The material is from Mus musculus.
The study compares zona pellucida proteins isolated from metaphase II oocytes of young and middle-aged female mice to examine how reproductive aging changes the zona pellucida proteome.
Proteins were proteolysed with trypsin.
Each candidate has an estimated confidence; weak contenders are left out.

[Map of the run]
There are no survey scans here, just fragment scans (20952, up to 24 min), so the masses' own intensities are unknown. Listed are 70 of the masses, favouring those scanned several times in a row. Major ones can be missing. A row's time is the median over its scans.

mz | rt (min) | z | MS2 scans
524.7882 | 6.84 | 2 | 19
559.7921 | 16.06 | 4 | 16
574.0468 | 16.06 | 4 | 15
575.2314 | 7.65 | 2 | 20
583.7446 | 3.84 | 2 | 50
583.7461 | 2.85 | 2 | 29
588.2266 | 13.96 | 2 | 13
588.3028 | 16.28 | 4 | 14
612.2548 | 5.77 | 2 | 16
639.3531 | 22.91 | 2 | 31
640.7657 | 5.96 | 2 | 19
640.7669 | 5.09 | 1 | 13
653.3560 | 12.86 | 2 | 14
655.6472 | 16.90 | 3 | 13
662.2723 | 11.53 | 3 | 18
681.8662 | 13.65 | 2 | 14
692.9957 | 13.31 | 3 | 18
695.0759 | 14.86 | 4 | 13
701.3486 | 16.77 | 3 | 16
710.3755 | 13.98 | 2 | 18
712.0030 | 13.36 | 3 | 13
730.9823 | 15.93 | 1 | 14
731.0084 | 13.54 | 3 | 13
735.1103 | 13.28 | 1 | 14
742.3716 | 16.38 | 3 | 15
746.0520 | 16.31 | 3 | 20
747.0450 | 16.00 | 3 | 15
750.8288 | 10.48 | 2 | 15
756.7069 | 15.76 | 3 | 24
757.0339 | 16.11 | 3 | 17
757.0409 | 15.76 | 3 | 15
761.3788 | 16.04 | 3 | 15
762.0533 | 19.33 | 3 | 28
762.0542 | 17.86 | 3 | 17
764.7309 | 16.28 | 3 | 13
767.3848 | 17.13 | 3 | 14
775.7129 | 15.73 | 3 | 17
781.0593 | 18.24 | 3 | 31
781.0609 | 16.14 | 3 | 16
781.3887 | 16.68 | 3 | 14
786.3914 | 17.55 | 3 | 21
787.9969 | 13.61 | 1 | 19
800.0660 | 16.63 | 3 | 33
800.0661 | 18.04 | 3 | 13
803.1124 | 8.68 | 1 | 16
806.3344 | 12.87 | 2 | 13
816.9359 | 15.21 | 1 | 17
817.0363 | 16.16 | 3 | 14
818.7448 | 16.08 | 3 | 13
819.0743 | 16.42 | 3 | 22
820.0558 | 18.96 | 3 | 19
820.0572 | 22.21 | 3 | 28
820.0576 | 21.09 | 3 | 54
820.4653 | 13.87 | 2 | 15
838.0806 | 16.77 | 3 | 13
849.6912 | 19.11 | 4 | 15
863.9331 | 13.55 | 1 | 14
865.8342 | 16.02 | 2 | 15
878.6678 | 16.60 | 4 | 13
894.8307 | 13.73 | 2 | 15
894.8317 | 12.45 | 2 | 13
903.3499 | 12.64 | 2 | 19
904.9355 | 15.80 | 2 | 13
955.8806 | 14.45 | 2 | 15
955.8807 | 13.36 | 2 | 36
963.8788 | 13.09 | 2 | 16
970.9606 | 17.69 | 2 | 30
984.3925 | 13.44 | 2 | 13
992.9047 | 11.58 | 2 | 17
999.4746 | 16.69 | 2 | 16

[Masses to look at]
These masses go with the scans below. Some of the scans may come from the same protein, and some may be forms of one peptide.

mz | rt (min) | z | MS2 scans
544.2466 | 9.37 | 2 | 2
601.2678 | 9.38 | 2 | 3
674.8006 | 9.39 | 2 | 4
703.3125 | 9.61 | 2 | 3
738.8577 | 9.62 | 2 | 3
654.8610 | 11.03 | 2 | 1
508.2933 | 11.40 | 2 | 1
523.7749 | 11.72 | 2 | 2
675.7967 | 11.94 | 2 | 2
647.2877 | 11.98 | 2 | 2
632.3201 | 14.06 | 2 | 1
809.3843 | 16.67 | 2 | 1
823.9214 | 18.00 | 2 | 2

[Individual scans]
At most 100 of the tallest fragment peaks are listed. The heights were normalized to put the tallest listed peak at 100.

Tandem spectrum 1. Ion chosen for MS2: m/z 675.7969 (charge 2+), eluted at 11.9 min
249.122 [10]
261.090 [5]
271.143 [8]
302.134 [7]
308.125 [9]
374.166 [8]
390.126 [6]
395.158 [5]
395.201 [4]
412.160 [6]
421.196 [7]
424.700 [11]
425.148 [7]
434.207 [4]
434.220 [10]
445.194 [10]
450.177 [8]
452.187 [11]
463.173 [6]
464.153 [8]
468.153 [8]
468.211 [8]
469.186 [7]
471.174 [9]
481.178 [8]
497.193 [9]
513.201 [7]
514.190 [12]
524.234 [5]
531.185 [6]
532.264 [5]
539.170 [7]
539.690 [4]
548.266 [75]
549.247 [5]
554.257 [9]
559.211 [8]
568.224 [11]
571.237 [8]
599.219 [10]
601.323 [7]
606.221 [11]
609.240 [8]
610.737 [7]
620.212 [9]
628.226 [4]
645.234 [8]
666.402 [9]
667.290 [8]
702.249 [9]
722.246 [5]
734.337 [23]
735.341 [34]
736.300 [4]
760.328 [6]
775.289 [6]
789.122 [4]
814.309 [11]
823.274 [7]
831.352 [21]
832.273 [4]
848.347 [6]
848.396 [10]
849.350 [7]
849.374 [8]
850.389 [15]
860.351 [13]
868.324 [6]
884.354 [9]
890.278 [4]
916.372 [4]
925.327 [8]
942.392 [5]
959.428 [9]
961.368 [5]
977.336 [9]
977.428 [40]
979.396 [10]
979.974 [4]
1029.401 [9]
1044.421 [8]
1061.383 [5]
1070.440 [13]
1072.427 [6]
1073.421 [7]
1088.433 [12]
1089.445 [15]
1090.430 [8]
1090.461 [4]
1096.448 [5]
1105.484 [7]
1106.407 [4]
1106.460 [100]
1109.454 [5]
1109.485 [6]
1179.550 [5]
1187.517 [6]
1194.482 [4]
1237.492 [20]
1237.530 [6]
Match: LMEENWNTE(cam)K 0.70
From: Zona pellucida sperm-binding protein 3 (Zp3, P10761), if the peptide is right
Assigned peaks:
mz,ion
434.220,y3+
548.266,y4+
734.337,y5+
848.396,y6+
424.700,y6++
977.428,y7+
1106.460,y8+
1237.530,y9+
831.352,y6-NH3+
959.428,y7-H2O+
1089.445,y8-NH3+
610.737,y9-NH3++
667.290,precursor-NH3++
559.211,internal EENW

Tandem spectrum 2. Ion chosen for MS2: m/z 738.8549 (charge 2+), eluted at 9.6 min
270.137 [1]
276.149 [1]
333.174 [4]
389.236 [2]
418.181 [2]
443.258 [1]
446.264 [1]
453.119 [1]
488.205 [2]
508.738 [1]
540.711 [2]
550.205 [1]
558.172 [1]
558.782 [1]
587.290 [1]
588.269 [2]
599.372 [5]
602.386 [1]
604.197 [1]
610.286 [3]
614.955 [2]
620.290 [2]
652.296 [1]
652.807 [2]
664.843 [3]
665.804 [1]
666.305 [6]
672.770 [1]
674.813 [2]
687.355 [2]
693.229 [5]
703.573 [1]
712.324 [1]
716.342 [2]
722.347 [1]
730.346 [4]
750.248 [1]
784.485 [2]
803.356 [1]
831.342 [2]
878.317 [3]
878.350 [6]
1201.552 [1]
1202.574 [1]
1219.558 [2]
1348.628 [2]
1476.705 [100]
Match: no confident match

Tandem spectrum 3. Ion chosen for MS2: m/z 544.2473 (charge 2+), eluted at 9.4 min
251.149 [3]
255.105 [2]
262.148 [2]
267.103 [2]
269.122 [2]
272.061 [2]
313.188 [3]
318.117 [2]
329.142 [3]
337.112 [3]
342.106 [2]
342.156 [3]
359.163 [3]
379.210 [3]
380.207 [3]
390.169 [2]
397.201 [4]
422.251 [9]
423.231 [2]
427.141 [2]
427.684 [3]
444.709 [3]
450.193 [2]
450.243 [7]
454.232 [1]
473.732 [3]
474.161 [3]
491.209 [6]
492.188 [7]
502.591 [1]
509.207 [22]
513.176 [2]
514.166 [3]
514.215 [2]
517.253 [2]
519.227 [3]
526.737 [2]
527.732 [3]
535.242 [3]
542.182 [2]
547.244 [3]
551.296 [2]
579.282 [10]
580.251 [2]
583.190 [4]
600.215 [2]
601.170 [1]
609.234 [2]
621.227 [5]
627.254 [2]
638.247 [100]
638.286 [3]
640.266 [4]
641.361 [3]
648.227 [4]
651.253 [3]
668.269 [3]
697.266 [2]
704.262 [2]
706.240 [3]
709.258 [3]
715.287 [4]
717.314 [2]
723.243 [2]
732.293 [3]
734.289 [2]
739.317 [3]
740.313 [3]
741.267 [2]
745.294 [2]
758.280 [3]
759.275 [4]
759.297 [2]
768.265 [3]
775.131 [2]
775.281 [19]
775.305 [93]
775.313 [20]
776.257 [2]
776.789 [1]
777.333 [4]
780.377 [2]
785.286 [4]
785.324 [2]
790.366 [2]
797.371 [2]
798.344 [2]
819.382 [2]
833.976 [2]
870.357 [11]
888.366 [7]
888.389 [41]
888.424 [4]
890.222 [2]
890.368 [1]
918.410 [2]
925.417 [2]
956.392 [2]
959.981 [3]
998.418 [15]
Match: AQLHEC(cam)SSR 0.99
From: Zona pellucida sperm-binding protein 3 (Zp3, P10761)
Assigned peaks:
mz,ion
262.148,y2+
509.207,y4+
255.105,y4++
638.247,y5+
775.313,y6+
888.389,y7+
444.709,y7++
313.188,b3+
450.243,b4+
579.282,b5+
739.317,b6+
491.209,y4-H2O+
492.188,y4-NH3+
621.227,y5-NH3+
758.280,y6-NH3+
535.242,precursor-H2O++
251.149,internal LH
514.166,internal HEC(cam)S

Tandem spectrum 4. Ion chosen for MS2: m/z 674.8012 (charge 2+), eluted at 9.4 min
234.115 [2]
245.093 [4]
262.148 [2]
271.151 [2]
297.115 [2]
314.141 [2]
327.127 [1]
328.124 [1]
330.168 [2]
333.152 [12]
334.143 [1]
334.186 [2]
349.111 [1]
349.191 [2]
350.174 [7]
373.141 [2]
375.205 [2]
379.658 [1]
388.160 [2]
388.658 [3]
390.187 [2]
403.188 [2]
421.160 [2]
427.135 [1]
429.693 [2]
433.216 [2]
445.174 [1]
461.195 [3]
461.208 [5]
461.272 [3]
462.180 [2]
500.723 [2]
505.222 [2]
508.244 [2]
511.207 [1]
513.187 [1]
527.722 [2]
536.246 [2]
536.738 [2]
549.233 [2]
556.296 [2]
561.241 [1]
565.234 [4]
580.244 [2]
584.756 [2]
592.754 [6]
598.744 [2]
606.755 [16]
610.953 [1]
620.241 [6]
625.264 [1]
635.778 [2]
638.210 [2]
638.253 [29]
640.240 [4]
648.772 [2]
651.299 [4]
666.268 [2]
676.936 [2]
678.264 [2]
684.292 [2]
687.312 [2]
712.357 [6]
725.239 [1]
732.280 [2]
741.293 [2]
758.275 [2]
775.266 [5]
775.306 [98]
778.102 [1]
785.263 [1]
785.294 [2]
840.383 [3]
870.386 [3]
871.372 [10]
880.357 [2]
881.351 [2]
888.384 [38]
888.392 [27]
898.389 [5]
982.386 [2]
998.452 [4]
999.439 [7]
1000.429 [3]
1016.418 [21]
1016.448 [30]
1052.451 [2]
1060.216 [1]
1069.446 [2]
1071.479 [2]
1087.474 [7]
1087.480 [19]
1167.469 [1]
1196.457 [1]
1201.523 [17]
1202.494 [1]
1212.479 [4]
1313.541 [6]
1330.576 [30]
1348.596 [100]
Relative to scan 3, the neutral mass is about 261.11 Da heavier. Shared peaks include that scan's y2+, y5+, y6+ and y7+. Moved by the same mass: that scan's b5+ to 840.383 (b7+ here), b6+ to 1000.429 (b8+ here).
Match: FNAQLHEC(cam)SSR 0.99
From: Zona pellucida sperm-binding protein 3 (Zp3, P10761)
Assigned peaks:
mz,ion
262.148,y2+
638.253,y5+
775.306,y6+
388.160,y6++
888.392,y7+
1016.448,y8+
1087.480,y9+
1201.523,y10+
333.152,b3+
461.208,b4+
840.383,b7+
1000.429,b8+
500.723,b8++
1087.474,b9+
620.241,y5-H2O+
758.275,y6-NH3+
870.386,y7-H2O+
871.372,y7-NH3+
998.452,y8-H2O+
999.439,y8-NH3+
592.754,y10-NH3++
245.093,b2-NH3+
556.296,b5-H2O+
1069.446,b9-H2O+
433.216,a4+
1348.596,precursor+
314.141,internal NAQ
427.135,internal HEC(cam)
508.244,internal QLHE

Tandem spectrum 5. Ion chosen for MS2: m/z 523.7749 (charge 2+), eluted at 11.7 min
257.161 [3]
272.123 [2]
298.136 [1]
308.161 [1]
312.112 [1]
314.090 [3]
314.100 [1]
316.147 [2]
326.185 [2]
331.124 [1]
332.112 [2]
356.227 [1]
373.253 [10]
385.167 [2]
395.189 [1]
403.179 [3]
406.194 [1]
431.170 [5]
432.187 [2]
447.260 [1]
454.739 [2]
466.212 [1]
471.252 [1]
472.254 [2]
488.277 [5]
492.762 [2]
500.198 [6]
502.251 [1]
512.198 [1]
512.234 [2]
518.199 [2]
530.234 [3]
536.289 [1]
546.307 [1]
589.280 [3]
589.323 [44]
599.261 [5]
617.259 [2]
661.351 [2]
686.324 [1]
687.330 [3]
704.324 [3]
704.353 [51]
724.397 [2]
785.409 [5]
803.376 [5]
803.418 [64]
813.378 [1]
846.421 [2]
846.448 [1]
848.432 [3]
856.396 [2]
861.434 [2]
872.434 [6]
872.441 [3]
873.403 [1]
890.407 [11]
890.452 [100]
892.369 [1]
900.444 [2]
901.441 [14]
Match: (cam)-VSVDTDVVR 0.85
From: Zona pellucida sperm-binding protein 3 (Zp3, P10761)
Assigned peaks:
mz,ion
373.253,y3+
488.277,y4+
589.323,y5+
704.353,y6+
803.418,y7+
890.452,y8+
872.434,b8+
257.161,y2-NH3+
356.227,y3-NH3+
471.252,y4-NH3+
687.330,y6-NH3+
785.409,y7-H2O+
872.441,y8-H2O+
298.136,internal VDT-H2O
316.147,internal VDT
403.179,internal SVDT
431.170,internal VDTD

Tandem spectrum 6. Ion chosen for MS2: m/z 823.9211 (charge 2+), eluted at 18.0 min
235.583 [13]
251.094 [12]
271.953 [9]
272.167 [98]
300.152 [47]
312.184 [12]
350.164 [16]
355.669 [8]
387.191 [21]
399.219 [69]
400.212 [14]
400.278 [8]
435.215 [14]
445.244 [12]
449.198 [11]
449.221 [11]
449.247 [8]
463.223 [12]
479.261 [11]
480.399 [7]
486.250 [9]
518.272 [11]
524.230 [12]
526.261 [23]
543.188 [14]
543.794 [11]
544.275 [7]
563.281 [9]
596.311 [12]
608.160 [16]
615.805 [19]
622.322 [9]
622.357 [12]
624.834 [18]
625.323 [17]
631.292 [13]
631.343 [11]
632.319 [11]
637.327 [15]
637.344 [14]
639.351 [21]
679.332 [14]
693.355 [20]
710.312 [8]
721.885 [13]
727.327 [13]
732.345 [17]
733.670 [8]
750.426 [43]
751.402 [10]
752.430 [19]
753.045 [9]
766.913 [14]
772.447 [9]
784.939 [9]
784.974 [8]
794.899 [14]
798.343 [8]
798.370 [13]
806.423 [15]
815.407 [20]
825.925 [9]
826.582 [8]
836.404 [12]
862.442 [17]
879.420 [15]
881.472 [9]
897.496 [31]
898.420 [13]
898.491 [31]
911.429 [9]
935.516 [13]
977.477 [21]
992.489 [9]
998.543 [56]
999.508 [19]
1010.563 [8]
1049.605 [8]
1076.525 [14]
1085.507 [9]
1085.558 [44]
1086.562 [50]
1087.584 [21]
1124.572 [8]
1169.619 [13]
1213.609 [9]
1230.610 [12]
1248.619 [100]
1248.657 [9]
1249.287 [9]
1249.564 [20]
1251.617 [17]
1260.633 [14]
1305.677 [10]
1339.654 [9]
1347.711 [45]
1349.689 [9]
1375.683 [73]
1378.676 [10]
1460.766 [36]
Match: DALVYSTFLLHDPR 0.99
From: Zona pellucida sperm-binding protein 3 (Zp3, P10761)
Assigned peaks:
mz,ion
272.167,y2+
387.191,y3+
637.344,y5+
750.426,y6+
897.496,y7+
449.247,y7++
998.543,y8+
1085.558,y9+
1248.619,y10+
624.834,y10++
1347.711,y11+
1460.766,y12+
300.152,b3+
399.219,b4+
1260.633,b11+
1375.683,b12+
1230.610,y10-H2O+
615.805,y10-H2O++
721.885,y12-H2O++
544.275,b5-H2O+
631.292,b6-H2O+
732.345,b7-H2O+
879.420,b8-H2O+
992.489,b9-H2O+
679.332,b12-H2O++
815.407,precursor-NH3++
463.223,internal LHDP
479.261,internal LLHD
898.491,y7+ isotope
1086.562,y9+ isotope

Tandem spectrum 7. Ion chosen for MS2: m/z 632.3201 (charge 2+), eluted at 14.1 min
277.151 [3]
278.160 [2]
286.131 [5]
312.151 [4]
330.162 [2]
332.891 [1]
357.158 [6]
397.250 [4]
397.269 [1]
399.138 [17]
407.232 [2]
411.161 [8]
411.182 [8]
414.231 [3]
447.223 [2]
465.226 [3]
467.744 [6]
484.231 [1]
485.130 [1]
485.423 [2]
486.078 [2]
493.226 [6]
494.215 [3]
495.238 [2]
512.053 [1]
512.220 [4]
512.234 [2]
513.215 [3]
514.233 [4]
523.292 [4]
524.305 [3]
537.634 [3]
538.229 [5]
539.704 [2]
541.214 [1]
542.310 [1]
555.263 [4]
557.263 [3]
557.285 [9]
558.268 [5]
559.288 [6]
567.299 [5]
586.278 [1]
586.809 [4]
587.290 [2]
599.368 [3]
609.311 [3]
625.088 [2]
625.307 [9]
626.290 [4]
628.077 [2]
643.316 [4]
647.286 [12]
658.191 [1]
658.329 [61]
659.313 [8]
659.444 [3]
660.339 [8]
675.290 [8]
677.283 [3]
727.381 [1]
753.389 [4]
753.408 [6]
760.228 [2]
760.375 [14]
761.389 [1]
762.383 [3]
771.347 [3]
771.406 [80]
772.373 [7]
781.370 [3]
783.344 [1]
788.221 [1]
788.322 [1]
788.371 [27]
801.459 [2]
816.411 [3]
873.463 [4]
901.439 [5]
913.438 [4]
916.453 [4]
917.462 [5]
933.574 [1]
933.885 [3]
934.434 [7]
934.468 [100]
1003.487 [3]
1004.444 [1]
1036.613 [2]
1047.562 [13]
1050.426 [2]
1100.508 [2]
Match: N(deam)TLYITC(cam)HLK 0.95
From: Zona pellucida sperm-binding protein 3 (Zp3, P10761)
Assigned peaks:
mz,ion
397.250,y3+
557.285,y4+
658.329,y5+
771.406,y6+
934.468,y7+
467.744,y7++
1047.562,y8+
330.162,b3+
493.226,b4+
1004.444,b8+
753.408,y6-H2O+
916.453,y7-H2O+
917.462,y7-NH3+
312.151,b3-H2O+
494.215,b8-NH3++
1100.508,b9-NH3+
277.151,internal LY
399.138,internal TC(cam)H
538.229,internal YITC(cam)

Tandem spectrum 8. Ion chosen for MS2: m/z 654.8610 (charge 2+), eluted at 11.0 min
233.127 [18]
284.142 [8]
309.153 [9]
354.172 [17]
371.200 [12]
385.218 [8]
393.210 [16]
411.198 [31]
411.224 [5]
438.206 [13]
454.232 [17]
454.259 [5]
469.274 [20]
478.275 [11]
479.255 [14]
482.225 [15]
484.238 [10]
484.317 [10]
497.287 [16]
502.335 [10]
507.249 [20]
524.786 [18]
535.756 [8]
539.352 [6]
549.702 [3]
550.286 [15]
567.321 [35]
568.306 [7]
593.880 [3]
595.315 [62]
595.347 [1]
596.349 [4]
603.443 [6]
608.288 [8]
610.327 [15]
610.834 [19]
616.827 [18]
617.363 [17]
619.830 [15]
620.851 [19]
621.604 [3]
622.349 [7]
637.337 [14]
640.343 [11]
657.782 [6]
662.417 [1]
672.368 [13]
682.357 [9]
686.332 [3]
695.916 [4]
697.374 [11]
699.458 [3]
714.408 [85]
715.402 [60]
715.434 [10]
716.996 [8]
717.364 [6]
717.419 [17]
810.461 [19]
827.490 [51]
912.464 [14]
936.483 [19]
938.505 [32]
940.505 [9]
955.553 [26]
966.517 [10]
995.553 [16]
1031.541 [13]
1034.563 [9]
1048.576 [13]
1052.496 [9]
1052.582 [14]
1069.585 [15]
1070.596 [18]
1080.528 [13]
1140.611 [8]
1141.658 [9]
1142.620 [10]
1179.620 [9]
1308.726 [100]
Match: APANQIPDKLNK 0.99
From: Zona pellucida sperm-binding protein 3 (Zp3, P10761)
Assigned peaks:
mz,ion
502.335,y4+
617.363,y5+
714.408,y6+
827.490,y7+
955.553,y8+
478.275,y8++
1069.585,y9+
1140.611,y10+
354.172,b4+
482.225,b5+
595.315,b6+
1048.576,b10+
524.786,b10++
484.317,y4-H2O+
697.374,y6-NH3+
810.461,y7-NH3+
938.505,y8-NH3+
469.274,y8-H2O++
1052.582,y9-NH3+
610.327,y11-H2O++
610.834,y11-NH3++
1031.541,b10-NH3+
567.321,a6+
411.198,internal PANQ
454.259,internal IPDK
568.306,internal PDKLN
1070.596,y9+ isotope

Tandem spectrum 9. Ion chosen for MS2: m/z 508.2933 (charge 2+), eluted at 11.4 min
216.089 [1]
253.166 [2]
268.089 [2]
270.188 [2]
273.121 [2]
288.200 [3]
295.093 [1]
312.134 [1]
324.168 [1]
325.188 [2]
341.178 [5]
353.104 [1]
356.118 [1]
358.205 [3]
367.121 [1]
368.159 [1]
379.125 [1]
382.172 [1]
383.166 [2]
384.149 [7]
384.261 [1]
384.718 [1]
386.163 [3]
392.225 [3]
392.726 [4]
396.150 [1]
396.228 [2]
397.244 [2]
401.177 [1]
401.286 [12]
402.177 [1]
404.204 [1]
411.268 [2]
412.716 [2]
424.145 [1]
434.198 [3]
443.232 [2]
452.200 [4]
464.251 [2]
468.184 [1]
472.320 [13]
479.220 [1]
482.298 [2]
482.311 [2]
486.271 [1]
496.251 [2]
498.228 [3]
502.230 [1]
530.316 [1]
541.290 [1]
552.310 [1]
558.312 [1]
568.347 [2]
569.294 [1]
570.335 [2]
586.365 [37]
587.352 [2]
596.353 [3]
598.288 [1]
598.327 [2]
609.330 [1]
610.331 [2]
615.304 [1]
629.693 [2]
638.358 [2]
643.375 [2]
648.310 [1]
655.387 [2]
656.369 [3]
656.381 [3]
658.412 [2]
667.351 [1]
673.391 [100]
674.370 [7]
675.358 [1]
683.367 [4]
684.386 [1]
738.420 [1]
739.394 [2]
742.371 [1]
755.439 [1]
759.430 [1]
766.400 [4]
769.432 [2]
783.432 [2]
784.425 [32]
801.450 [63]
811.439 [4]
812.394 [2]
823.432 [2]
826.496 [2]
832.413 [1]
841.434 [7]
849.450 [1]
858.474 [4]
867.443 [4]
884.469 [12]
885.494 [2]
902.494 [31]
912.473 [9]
Match: ITQSNAILR 0.99
From: Glutathione S-transferase Mu 4 (Gstm4, Q8R5I6) (or a close relative)
Assigned peaks:
mz,ion
288.200,y2+
401.286,y3+
472.320,y4+
586.365,y5+
673.391,y6+
801.450,y7+
902.494,y8+
615.304,b6+
270.188,y2-H2O+
384.261,y3-NH3+
655.387,y6-H2O+
656.369,y6-NH3+
783.432,y7-H2O+
784.425,y7-NH3+
392.225,y7-H2O++
443.232,y8-NH3++
325.188,b3-H2O+
401.177,internal QSNA

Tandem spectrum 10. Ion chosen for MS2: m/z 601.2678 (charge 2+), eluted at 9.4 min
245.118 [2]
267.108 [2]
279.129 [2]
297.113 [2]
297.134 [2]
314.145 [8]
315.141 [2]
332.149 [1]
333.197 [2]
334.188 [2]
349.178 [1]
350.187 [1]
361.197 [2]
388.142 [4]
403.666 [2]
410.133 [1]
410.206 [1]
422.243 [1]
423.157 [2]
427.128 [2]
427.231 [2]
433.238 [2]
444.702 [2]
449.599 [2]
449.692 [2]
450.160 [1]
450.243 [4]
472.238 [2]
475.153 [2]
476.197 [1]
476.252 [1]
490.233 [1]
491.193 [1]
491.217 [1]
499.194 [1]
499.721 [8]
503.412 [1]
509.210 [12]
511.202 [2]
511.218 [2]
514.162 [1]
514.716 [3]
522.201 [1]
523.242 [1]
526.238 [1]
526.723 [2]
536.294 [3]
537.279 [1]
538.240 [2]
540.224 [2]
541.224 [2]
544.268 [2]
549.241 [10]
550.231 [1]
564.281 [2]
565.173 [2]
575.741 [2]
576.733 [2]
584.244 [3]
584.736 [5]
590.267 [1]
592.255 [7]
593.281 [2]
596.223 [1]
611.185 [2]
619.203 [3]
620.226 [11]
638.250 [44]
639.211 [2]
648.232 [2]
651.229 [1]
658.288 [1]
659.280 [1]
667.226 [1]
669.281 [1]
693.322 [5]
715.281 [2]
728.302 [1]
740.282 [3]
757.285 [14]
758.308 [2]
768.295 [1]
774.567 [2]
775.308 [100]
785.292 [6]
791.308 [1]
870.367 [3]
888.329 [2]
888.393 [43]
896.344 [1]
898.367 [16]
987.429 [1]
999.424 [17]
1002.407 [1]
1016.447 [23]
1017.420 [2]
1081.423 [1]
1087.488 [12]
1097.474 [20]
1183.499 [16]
Compared with scan 3, this peptide measures about 114.04 Da heavier. The peaks in common include that scan's y4+, y5+, y6+, y7+ and y7++. Moved by the same mass: that scan's b3+ to 427.231 (b4+ here), b4+ to 564.281 (b5+ here), b5+ to 693.322 (b6+ here).
Match: NAQLHEC(cam)SSR 0.99
From: Zona pellucida sperm-binding protein 3 (Zp3, P10761)
Assigned peaks:
mz,ion
349.178,y3+
509.210,y4+
638.250,y5+
775.308,y6+
888.393,y7+
444.702,y7++
1016.447,y8+
1087.488,y9+
314.145,b3+
427.231,b4+
564.281,b5+
693.322,b6+
245.118,y2-NH3+
332.149,y3-NH3+
491.193,y4-H2O+
757.285,y6-H2O+
870.367,y7-H2O+
999.424,y8-NH3+
499.721,y8-H2O++
297.113,b3-NH3+
410.206,b4-NH3+
592.255,precursor-H2O++
267.108,internal HE
450.243,internal AQLH

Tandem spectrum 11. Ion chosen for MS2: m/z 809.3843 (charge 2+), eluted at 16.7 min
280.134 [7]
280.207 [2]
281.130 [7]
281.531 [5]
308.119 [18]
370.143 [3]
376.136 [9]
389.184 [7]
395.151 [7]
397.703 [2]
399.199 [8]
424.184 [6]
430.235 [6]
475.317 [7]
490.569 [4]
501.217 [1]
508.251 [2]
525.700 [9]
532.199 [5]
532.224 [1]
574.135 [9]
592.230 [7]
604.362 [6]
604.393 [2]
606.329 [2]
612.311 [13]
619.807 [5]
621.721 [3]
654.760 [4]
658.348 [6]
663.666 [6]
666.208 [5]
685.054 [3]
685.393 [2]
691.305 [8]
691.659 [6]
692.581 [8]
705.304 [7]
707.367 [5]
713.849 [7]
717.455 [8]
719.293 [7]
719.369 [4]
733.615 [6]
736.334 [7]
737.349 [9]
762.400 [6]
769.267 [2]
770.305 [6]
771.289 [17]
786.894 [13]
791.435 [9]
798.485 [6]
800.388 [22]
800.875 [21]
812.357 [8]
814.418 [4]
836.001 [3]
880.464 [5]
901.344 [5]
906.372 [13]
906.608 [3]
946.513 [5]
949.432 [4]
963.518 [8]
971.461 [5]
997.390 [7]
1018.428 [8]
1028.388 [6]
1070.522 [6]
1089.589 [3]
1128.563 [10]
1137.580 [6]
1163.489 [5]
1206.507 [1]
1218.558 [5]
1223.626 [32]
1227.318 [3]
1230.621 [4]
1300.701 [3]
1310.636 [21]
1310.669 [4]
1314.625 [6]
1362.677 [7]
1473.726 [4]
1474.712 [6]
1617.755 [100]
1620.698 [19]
Match: (cam)-SYSPYDMLESIKK 0.80
From: Annexin A2 (Anxa2, P07356), if the peptide is right
Assigned peaks:
mz,ion
475.317,y4+
604.362,y5+
717.455,y6+
963.518,y8+
1223.626,y10+
612.311,y10++
1310.669,y11+
1473.726,y12+
308.119,b2+
395.151,b3+
770.305,b6+
901.344,b7+
736.334,b12++
280.134,a2+
800.388,precursor-H2O++
800.875,precursor-NH3++

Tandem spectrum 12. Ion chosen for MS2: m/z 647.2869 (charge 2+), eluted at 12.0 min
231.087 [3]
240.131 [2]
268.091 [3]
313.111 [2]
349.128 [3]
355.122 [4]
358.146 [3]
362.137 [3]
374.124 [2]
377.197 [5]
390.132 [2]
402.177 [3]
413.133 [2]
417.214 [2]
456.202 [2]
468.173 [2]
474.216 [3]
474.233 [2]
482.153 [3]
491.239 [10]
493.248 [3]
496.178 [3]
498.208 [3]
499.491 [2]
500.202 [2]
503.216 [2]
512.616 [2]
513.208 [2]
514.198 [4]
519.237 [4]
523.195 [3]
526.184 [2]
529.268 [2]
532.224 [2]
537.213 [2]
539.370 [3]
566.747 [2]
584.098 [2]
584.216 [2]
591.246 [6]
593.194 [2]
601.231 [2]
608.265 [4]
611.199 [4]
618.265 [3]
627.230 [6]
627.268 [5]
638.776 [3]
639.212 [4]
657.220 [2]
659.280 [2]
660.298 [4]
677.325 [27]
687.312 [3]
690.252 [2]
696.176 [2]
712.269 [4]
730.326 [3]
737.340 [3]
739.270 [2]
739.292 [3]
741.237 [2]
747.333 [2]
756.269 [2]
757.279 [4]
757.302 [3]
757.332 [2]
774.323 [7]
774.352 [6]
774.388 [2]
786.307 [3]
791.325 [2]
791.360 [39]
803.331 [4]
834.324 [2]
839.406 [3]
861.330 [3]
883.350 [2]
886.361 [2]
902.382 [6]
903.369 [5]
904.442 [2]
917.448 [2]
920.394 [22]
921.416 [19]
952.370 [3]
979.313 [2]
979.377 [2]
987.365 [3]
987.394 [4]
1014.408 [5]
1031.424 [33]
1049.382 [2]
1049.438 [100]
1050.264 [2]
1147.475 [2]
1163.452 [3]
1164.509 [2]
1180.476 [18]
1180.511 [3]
Match: LMEENWNTEK 0.99
From: Zona pellucida sperm-binding protein 3 (Zp3, P10761)
Assigned peaks:
mz,ion
377.197,y3+
491.239,y4+
677.325,y5+
791.360,y6+
920.394,y7+
1049.438,y8+
1180.511,y9+
503.216,b4+
803.331,b6+
1147.475,b9+
474.216,y4-NH3+
660.298,y5-NH3+
774.352,y6-NH3+
902.382,y7-H2O+
903.369,y7-NH3+
1031.424,y8-H2O+
1163.452,y9-NH3+
786.307,b6-NH3+
638.776,precursor-NH3++
390.132,internal MEE

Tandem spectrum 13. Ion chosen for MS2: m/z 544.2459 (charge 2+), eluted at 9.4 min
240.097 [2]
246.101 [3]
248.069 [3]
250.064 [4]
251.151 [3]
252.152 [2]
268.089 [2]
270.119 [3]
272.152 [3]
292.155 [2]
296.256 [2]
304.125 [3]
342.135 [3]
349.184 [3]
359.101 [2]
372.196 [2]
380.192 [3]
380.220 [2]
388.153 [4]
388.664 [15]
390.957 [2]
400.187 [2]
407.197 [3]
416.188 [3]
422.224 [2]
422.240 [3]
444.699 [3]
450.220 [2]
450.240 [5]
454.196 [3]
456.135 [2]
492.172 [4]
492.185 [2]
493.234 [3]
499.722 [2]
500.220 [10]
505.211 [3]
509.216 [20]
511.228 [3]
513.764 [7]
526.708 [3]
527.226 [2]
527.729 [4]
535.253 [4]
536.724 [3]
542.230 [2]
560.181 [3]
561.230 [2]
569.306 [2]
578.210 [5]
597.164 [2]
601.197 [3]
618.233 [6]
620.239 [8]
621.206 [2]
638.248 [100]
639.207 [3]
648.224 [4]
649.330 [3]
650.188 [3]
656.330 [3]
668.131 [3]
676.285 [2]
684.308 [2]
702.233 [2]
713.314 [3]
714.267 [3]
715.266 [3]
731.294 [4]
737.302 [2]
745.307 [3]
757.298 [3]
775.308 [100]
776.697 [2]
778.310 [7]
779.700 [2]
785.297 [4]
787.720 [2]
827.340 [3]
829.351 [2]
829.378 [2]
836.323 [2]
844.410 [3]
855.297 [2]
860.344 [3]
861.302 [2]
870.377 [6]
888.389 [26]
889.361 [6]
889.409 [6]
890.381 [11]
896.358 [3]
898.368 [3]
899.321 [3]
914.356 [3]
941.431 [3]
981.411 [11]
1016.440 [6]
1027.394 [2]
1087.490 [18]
The same precursor as scan 3 and at about the same time. The peaks in common include that scan's b4+, y4+, y5+, y6+, y7+ and y7++.
Match: AQLHEC(cam)SSR 0.99
From: Zona pellucida sperm-binding protein 3 (Zp3, P10761)
Assigned peaks:
mz,ion
349.184,y3+
509.216,y4+
638.248,y5+
775.308,y6+
388.153,y6++
888.389,y7+
444.699,y7++
1016.440,y8+
450.240,b4+
492.185,y4-NH3+
246.101,y4-H2O++
620.239,y5-H2O+
757.298,y6-H2O+
870.377,y7-H2O+
499.722,y8-H2O++
500.220,y8-NH3++
896.358,b8-NH3+
1087.490,precursor+
248.069,internal C(cam)S

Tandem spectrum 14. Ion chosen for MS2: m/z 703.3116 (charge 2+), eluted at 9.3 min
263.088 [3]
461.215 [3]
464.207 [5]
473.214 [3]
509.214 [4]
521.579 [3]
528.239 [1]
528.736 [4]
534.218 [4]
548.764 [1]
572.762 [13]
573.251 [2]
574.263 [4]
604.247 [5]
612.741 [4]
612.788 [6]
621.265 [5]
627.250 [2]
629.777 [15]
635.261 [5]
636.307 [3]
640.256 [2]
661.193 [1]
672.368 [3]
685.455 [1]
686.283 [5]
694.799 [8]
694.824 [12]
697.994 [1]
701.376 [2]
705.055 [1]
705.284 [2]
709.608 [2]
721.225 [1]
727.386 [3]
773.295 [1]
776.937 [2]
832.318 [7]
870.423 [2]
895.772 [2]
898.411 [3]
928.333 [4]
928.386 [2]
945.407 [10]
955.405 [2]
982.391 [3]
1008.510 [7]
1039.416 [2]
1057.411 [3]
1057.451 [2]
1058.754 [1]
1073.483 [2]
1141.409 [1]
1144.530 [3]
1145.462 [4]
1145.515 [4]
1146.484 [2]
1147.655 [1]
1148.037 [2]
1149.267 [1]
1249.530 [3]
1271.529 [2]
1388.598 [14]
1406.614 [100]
Match: FNAQLH(cam)EC(cam)SSR 0.45; alternatively FNAQLHE(cam)C(cam)SSR 0.30
Localization is not certain.
From: Zona pellucida sperm-binding protein 3 (Zp3, P10761), if the peptide is right
Assigned peaks for the first candidate:
mz,ion
509.214,y4+
473.214,y7++
1073.483,y8+
572.762,y9++
629.777,y10++
461.215,b4+
1057.451,b8+
928.386,y7-NH3+
464.207,y7-H2O++
528.239,y8-H2O++
528.736,y8-NH3++
621.265,y10-NH3++
694.799,precursor-NH3++

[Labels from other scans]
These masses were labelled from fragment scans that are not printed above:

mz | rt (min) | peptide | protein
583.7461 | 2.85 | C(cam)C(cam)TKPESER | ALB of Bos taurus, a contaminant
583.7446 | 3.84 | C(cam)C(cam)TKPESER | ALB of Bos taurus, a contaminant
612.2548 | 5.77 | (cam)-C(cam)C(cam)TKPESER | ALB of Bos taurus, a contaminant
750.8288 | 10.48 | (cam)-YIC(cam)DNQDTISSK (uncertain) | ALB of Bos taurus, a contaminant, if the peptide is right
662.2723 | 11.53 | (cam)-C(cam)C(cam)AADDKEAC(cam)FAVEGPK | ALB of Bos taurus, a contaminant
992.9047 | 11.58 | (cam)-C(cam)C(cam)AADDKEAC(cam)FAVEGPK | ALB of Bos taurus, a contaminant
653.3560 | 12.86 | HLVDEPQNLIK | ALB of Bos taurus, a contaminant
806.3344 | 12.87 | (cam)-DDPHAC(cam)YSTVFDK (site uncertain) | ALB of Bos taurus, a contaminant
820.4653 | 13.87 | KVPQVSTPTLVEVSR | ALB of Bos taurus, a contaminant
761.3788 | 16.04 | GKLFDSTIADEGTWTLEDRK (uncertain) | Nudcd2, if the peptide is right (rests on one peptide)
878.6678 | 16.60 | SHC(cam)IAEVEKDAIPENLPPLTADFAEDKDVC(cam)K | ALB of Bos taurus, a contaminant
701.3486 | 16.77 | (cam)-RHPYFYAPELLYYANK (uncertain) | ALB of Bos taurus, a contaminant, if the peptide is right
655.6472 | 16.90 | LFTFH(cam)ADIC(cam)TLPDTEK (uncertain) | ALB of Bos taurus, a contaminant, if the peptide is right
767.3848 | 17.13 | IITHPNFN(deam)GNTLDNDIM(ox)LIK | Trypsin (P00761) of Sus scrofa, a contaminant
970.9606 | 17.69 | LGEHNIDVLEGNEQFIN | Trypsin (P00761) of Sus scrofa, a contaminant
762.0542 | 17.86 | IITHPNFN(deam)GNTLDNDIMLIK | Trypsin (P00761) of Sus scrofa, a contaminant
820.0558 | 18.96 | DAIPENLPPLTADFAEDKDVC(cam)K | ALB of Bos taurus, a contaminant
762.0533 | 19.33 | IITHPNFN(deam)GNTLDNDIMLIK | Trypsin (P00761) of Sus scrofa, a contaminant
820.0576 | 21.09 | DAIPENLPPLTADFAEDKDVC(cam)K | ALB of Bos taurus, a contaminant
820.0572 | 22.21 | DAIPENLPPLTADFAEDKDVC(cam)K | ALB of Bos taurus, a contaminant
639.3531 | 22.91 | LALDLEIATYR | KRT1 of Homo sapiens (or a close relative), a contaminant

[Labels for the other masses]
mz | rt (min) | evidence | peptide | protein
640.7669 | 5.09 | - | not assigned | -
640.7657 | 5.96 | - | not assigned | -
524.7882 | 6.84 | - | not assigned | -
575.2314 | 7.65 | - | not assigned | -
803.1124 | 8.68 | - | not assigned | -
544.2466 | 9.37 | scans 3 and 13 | AQLHEC(cam)SSR | Zp3
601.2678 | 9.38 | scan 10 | NAQLHEC(cam)SSR | Zp3
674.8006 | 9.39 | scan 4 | FNAQLHEC(cam)SSR | Zp3
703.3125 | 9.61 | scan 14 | FNAQLH(cam)EC(cam)SSR (only a guess) | Zp3, if the peptide is right
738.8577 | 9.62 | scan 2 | not assigned | -
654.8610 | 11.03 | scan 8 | APANQIPDKLNK | Zp3
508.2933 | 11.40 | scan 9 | ITQSNAILR | Gstm4 (or a close relative)
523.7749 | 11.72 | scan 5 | (cam)-VSVDTDVVR | Zp3
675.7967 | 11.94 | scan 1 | LMEENWNTE(cam)K (uncertain) | Zp3, if the peptide is right
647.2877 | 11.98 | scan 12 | LMEENWNTEK | Zp3
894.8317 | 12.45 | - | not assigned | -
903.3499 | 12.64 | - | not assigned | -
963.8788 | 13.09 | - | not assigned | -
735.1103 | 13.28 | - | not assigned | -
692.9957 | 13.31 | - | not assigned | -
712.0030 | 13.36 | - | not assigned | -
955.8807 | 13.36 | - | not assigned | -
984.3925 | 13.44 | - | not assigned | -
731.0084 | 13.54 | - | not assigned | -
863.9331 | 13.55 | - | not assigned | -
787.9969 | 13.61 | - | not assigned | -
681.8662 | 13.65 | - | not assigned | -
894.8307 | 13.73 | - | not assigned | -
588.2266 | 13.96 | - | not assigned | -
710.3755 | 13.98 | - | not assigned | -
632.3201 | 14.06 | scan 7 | N(deam)TLYITC(cam)HLK | Zp3
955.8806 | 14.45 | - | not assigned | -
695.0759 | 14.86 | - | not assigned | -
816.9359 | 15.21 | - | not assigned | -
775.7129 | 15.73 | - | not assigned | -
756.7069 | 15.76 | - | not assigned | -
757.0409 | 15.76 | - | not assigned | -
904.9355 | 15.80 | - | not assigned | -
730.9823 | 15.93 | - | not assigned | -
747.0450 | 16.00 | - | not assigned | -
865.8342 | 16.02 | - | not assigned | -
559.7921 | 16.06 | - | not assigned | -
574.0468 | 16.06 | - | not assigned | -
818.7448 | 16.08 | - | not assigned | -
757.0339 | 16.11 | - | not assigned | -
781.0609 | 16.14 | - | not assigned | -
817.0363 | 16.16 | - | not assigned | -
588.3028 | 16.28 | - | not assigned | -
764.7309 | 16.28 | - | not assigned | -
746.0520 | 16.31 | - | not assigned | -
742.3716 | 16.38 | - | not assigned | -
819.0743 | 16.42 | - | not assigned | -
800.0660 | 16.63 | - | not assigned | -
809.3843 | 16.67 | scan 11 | (cam)-SYSPYDMLESIKK (uncertain) | Anxa2, if the peptide is right
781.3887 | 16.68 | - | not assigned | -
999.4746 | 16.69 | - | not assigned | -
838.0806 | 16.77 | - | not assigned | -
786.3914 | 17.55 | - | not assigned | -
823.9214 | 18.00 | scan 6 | DALVYSTFLLHDPR | Zp3
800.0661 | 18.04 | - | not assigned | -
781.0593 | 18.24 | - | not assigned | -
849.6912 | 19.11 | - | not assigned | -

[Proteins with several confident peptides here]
- Scans 3, 4, 5, 6, 7, 8, 10, 12 and 13: 8 peptides of Zona pellucida sperm-binding protein 3 (Zp3, P10761). These scans cover residues 82-101, 107-120, 175-184, 277-286 and 288-299 of its 424 residues. Scans 1 and 14 may belong here too.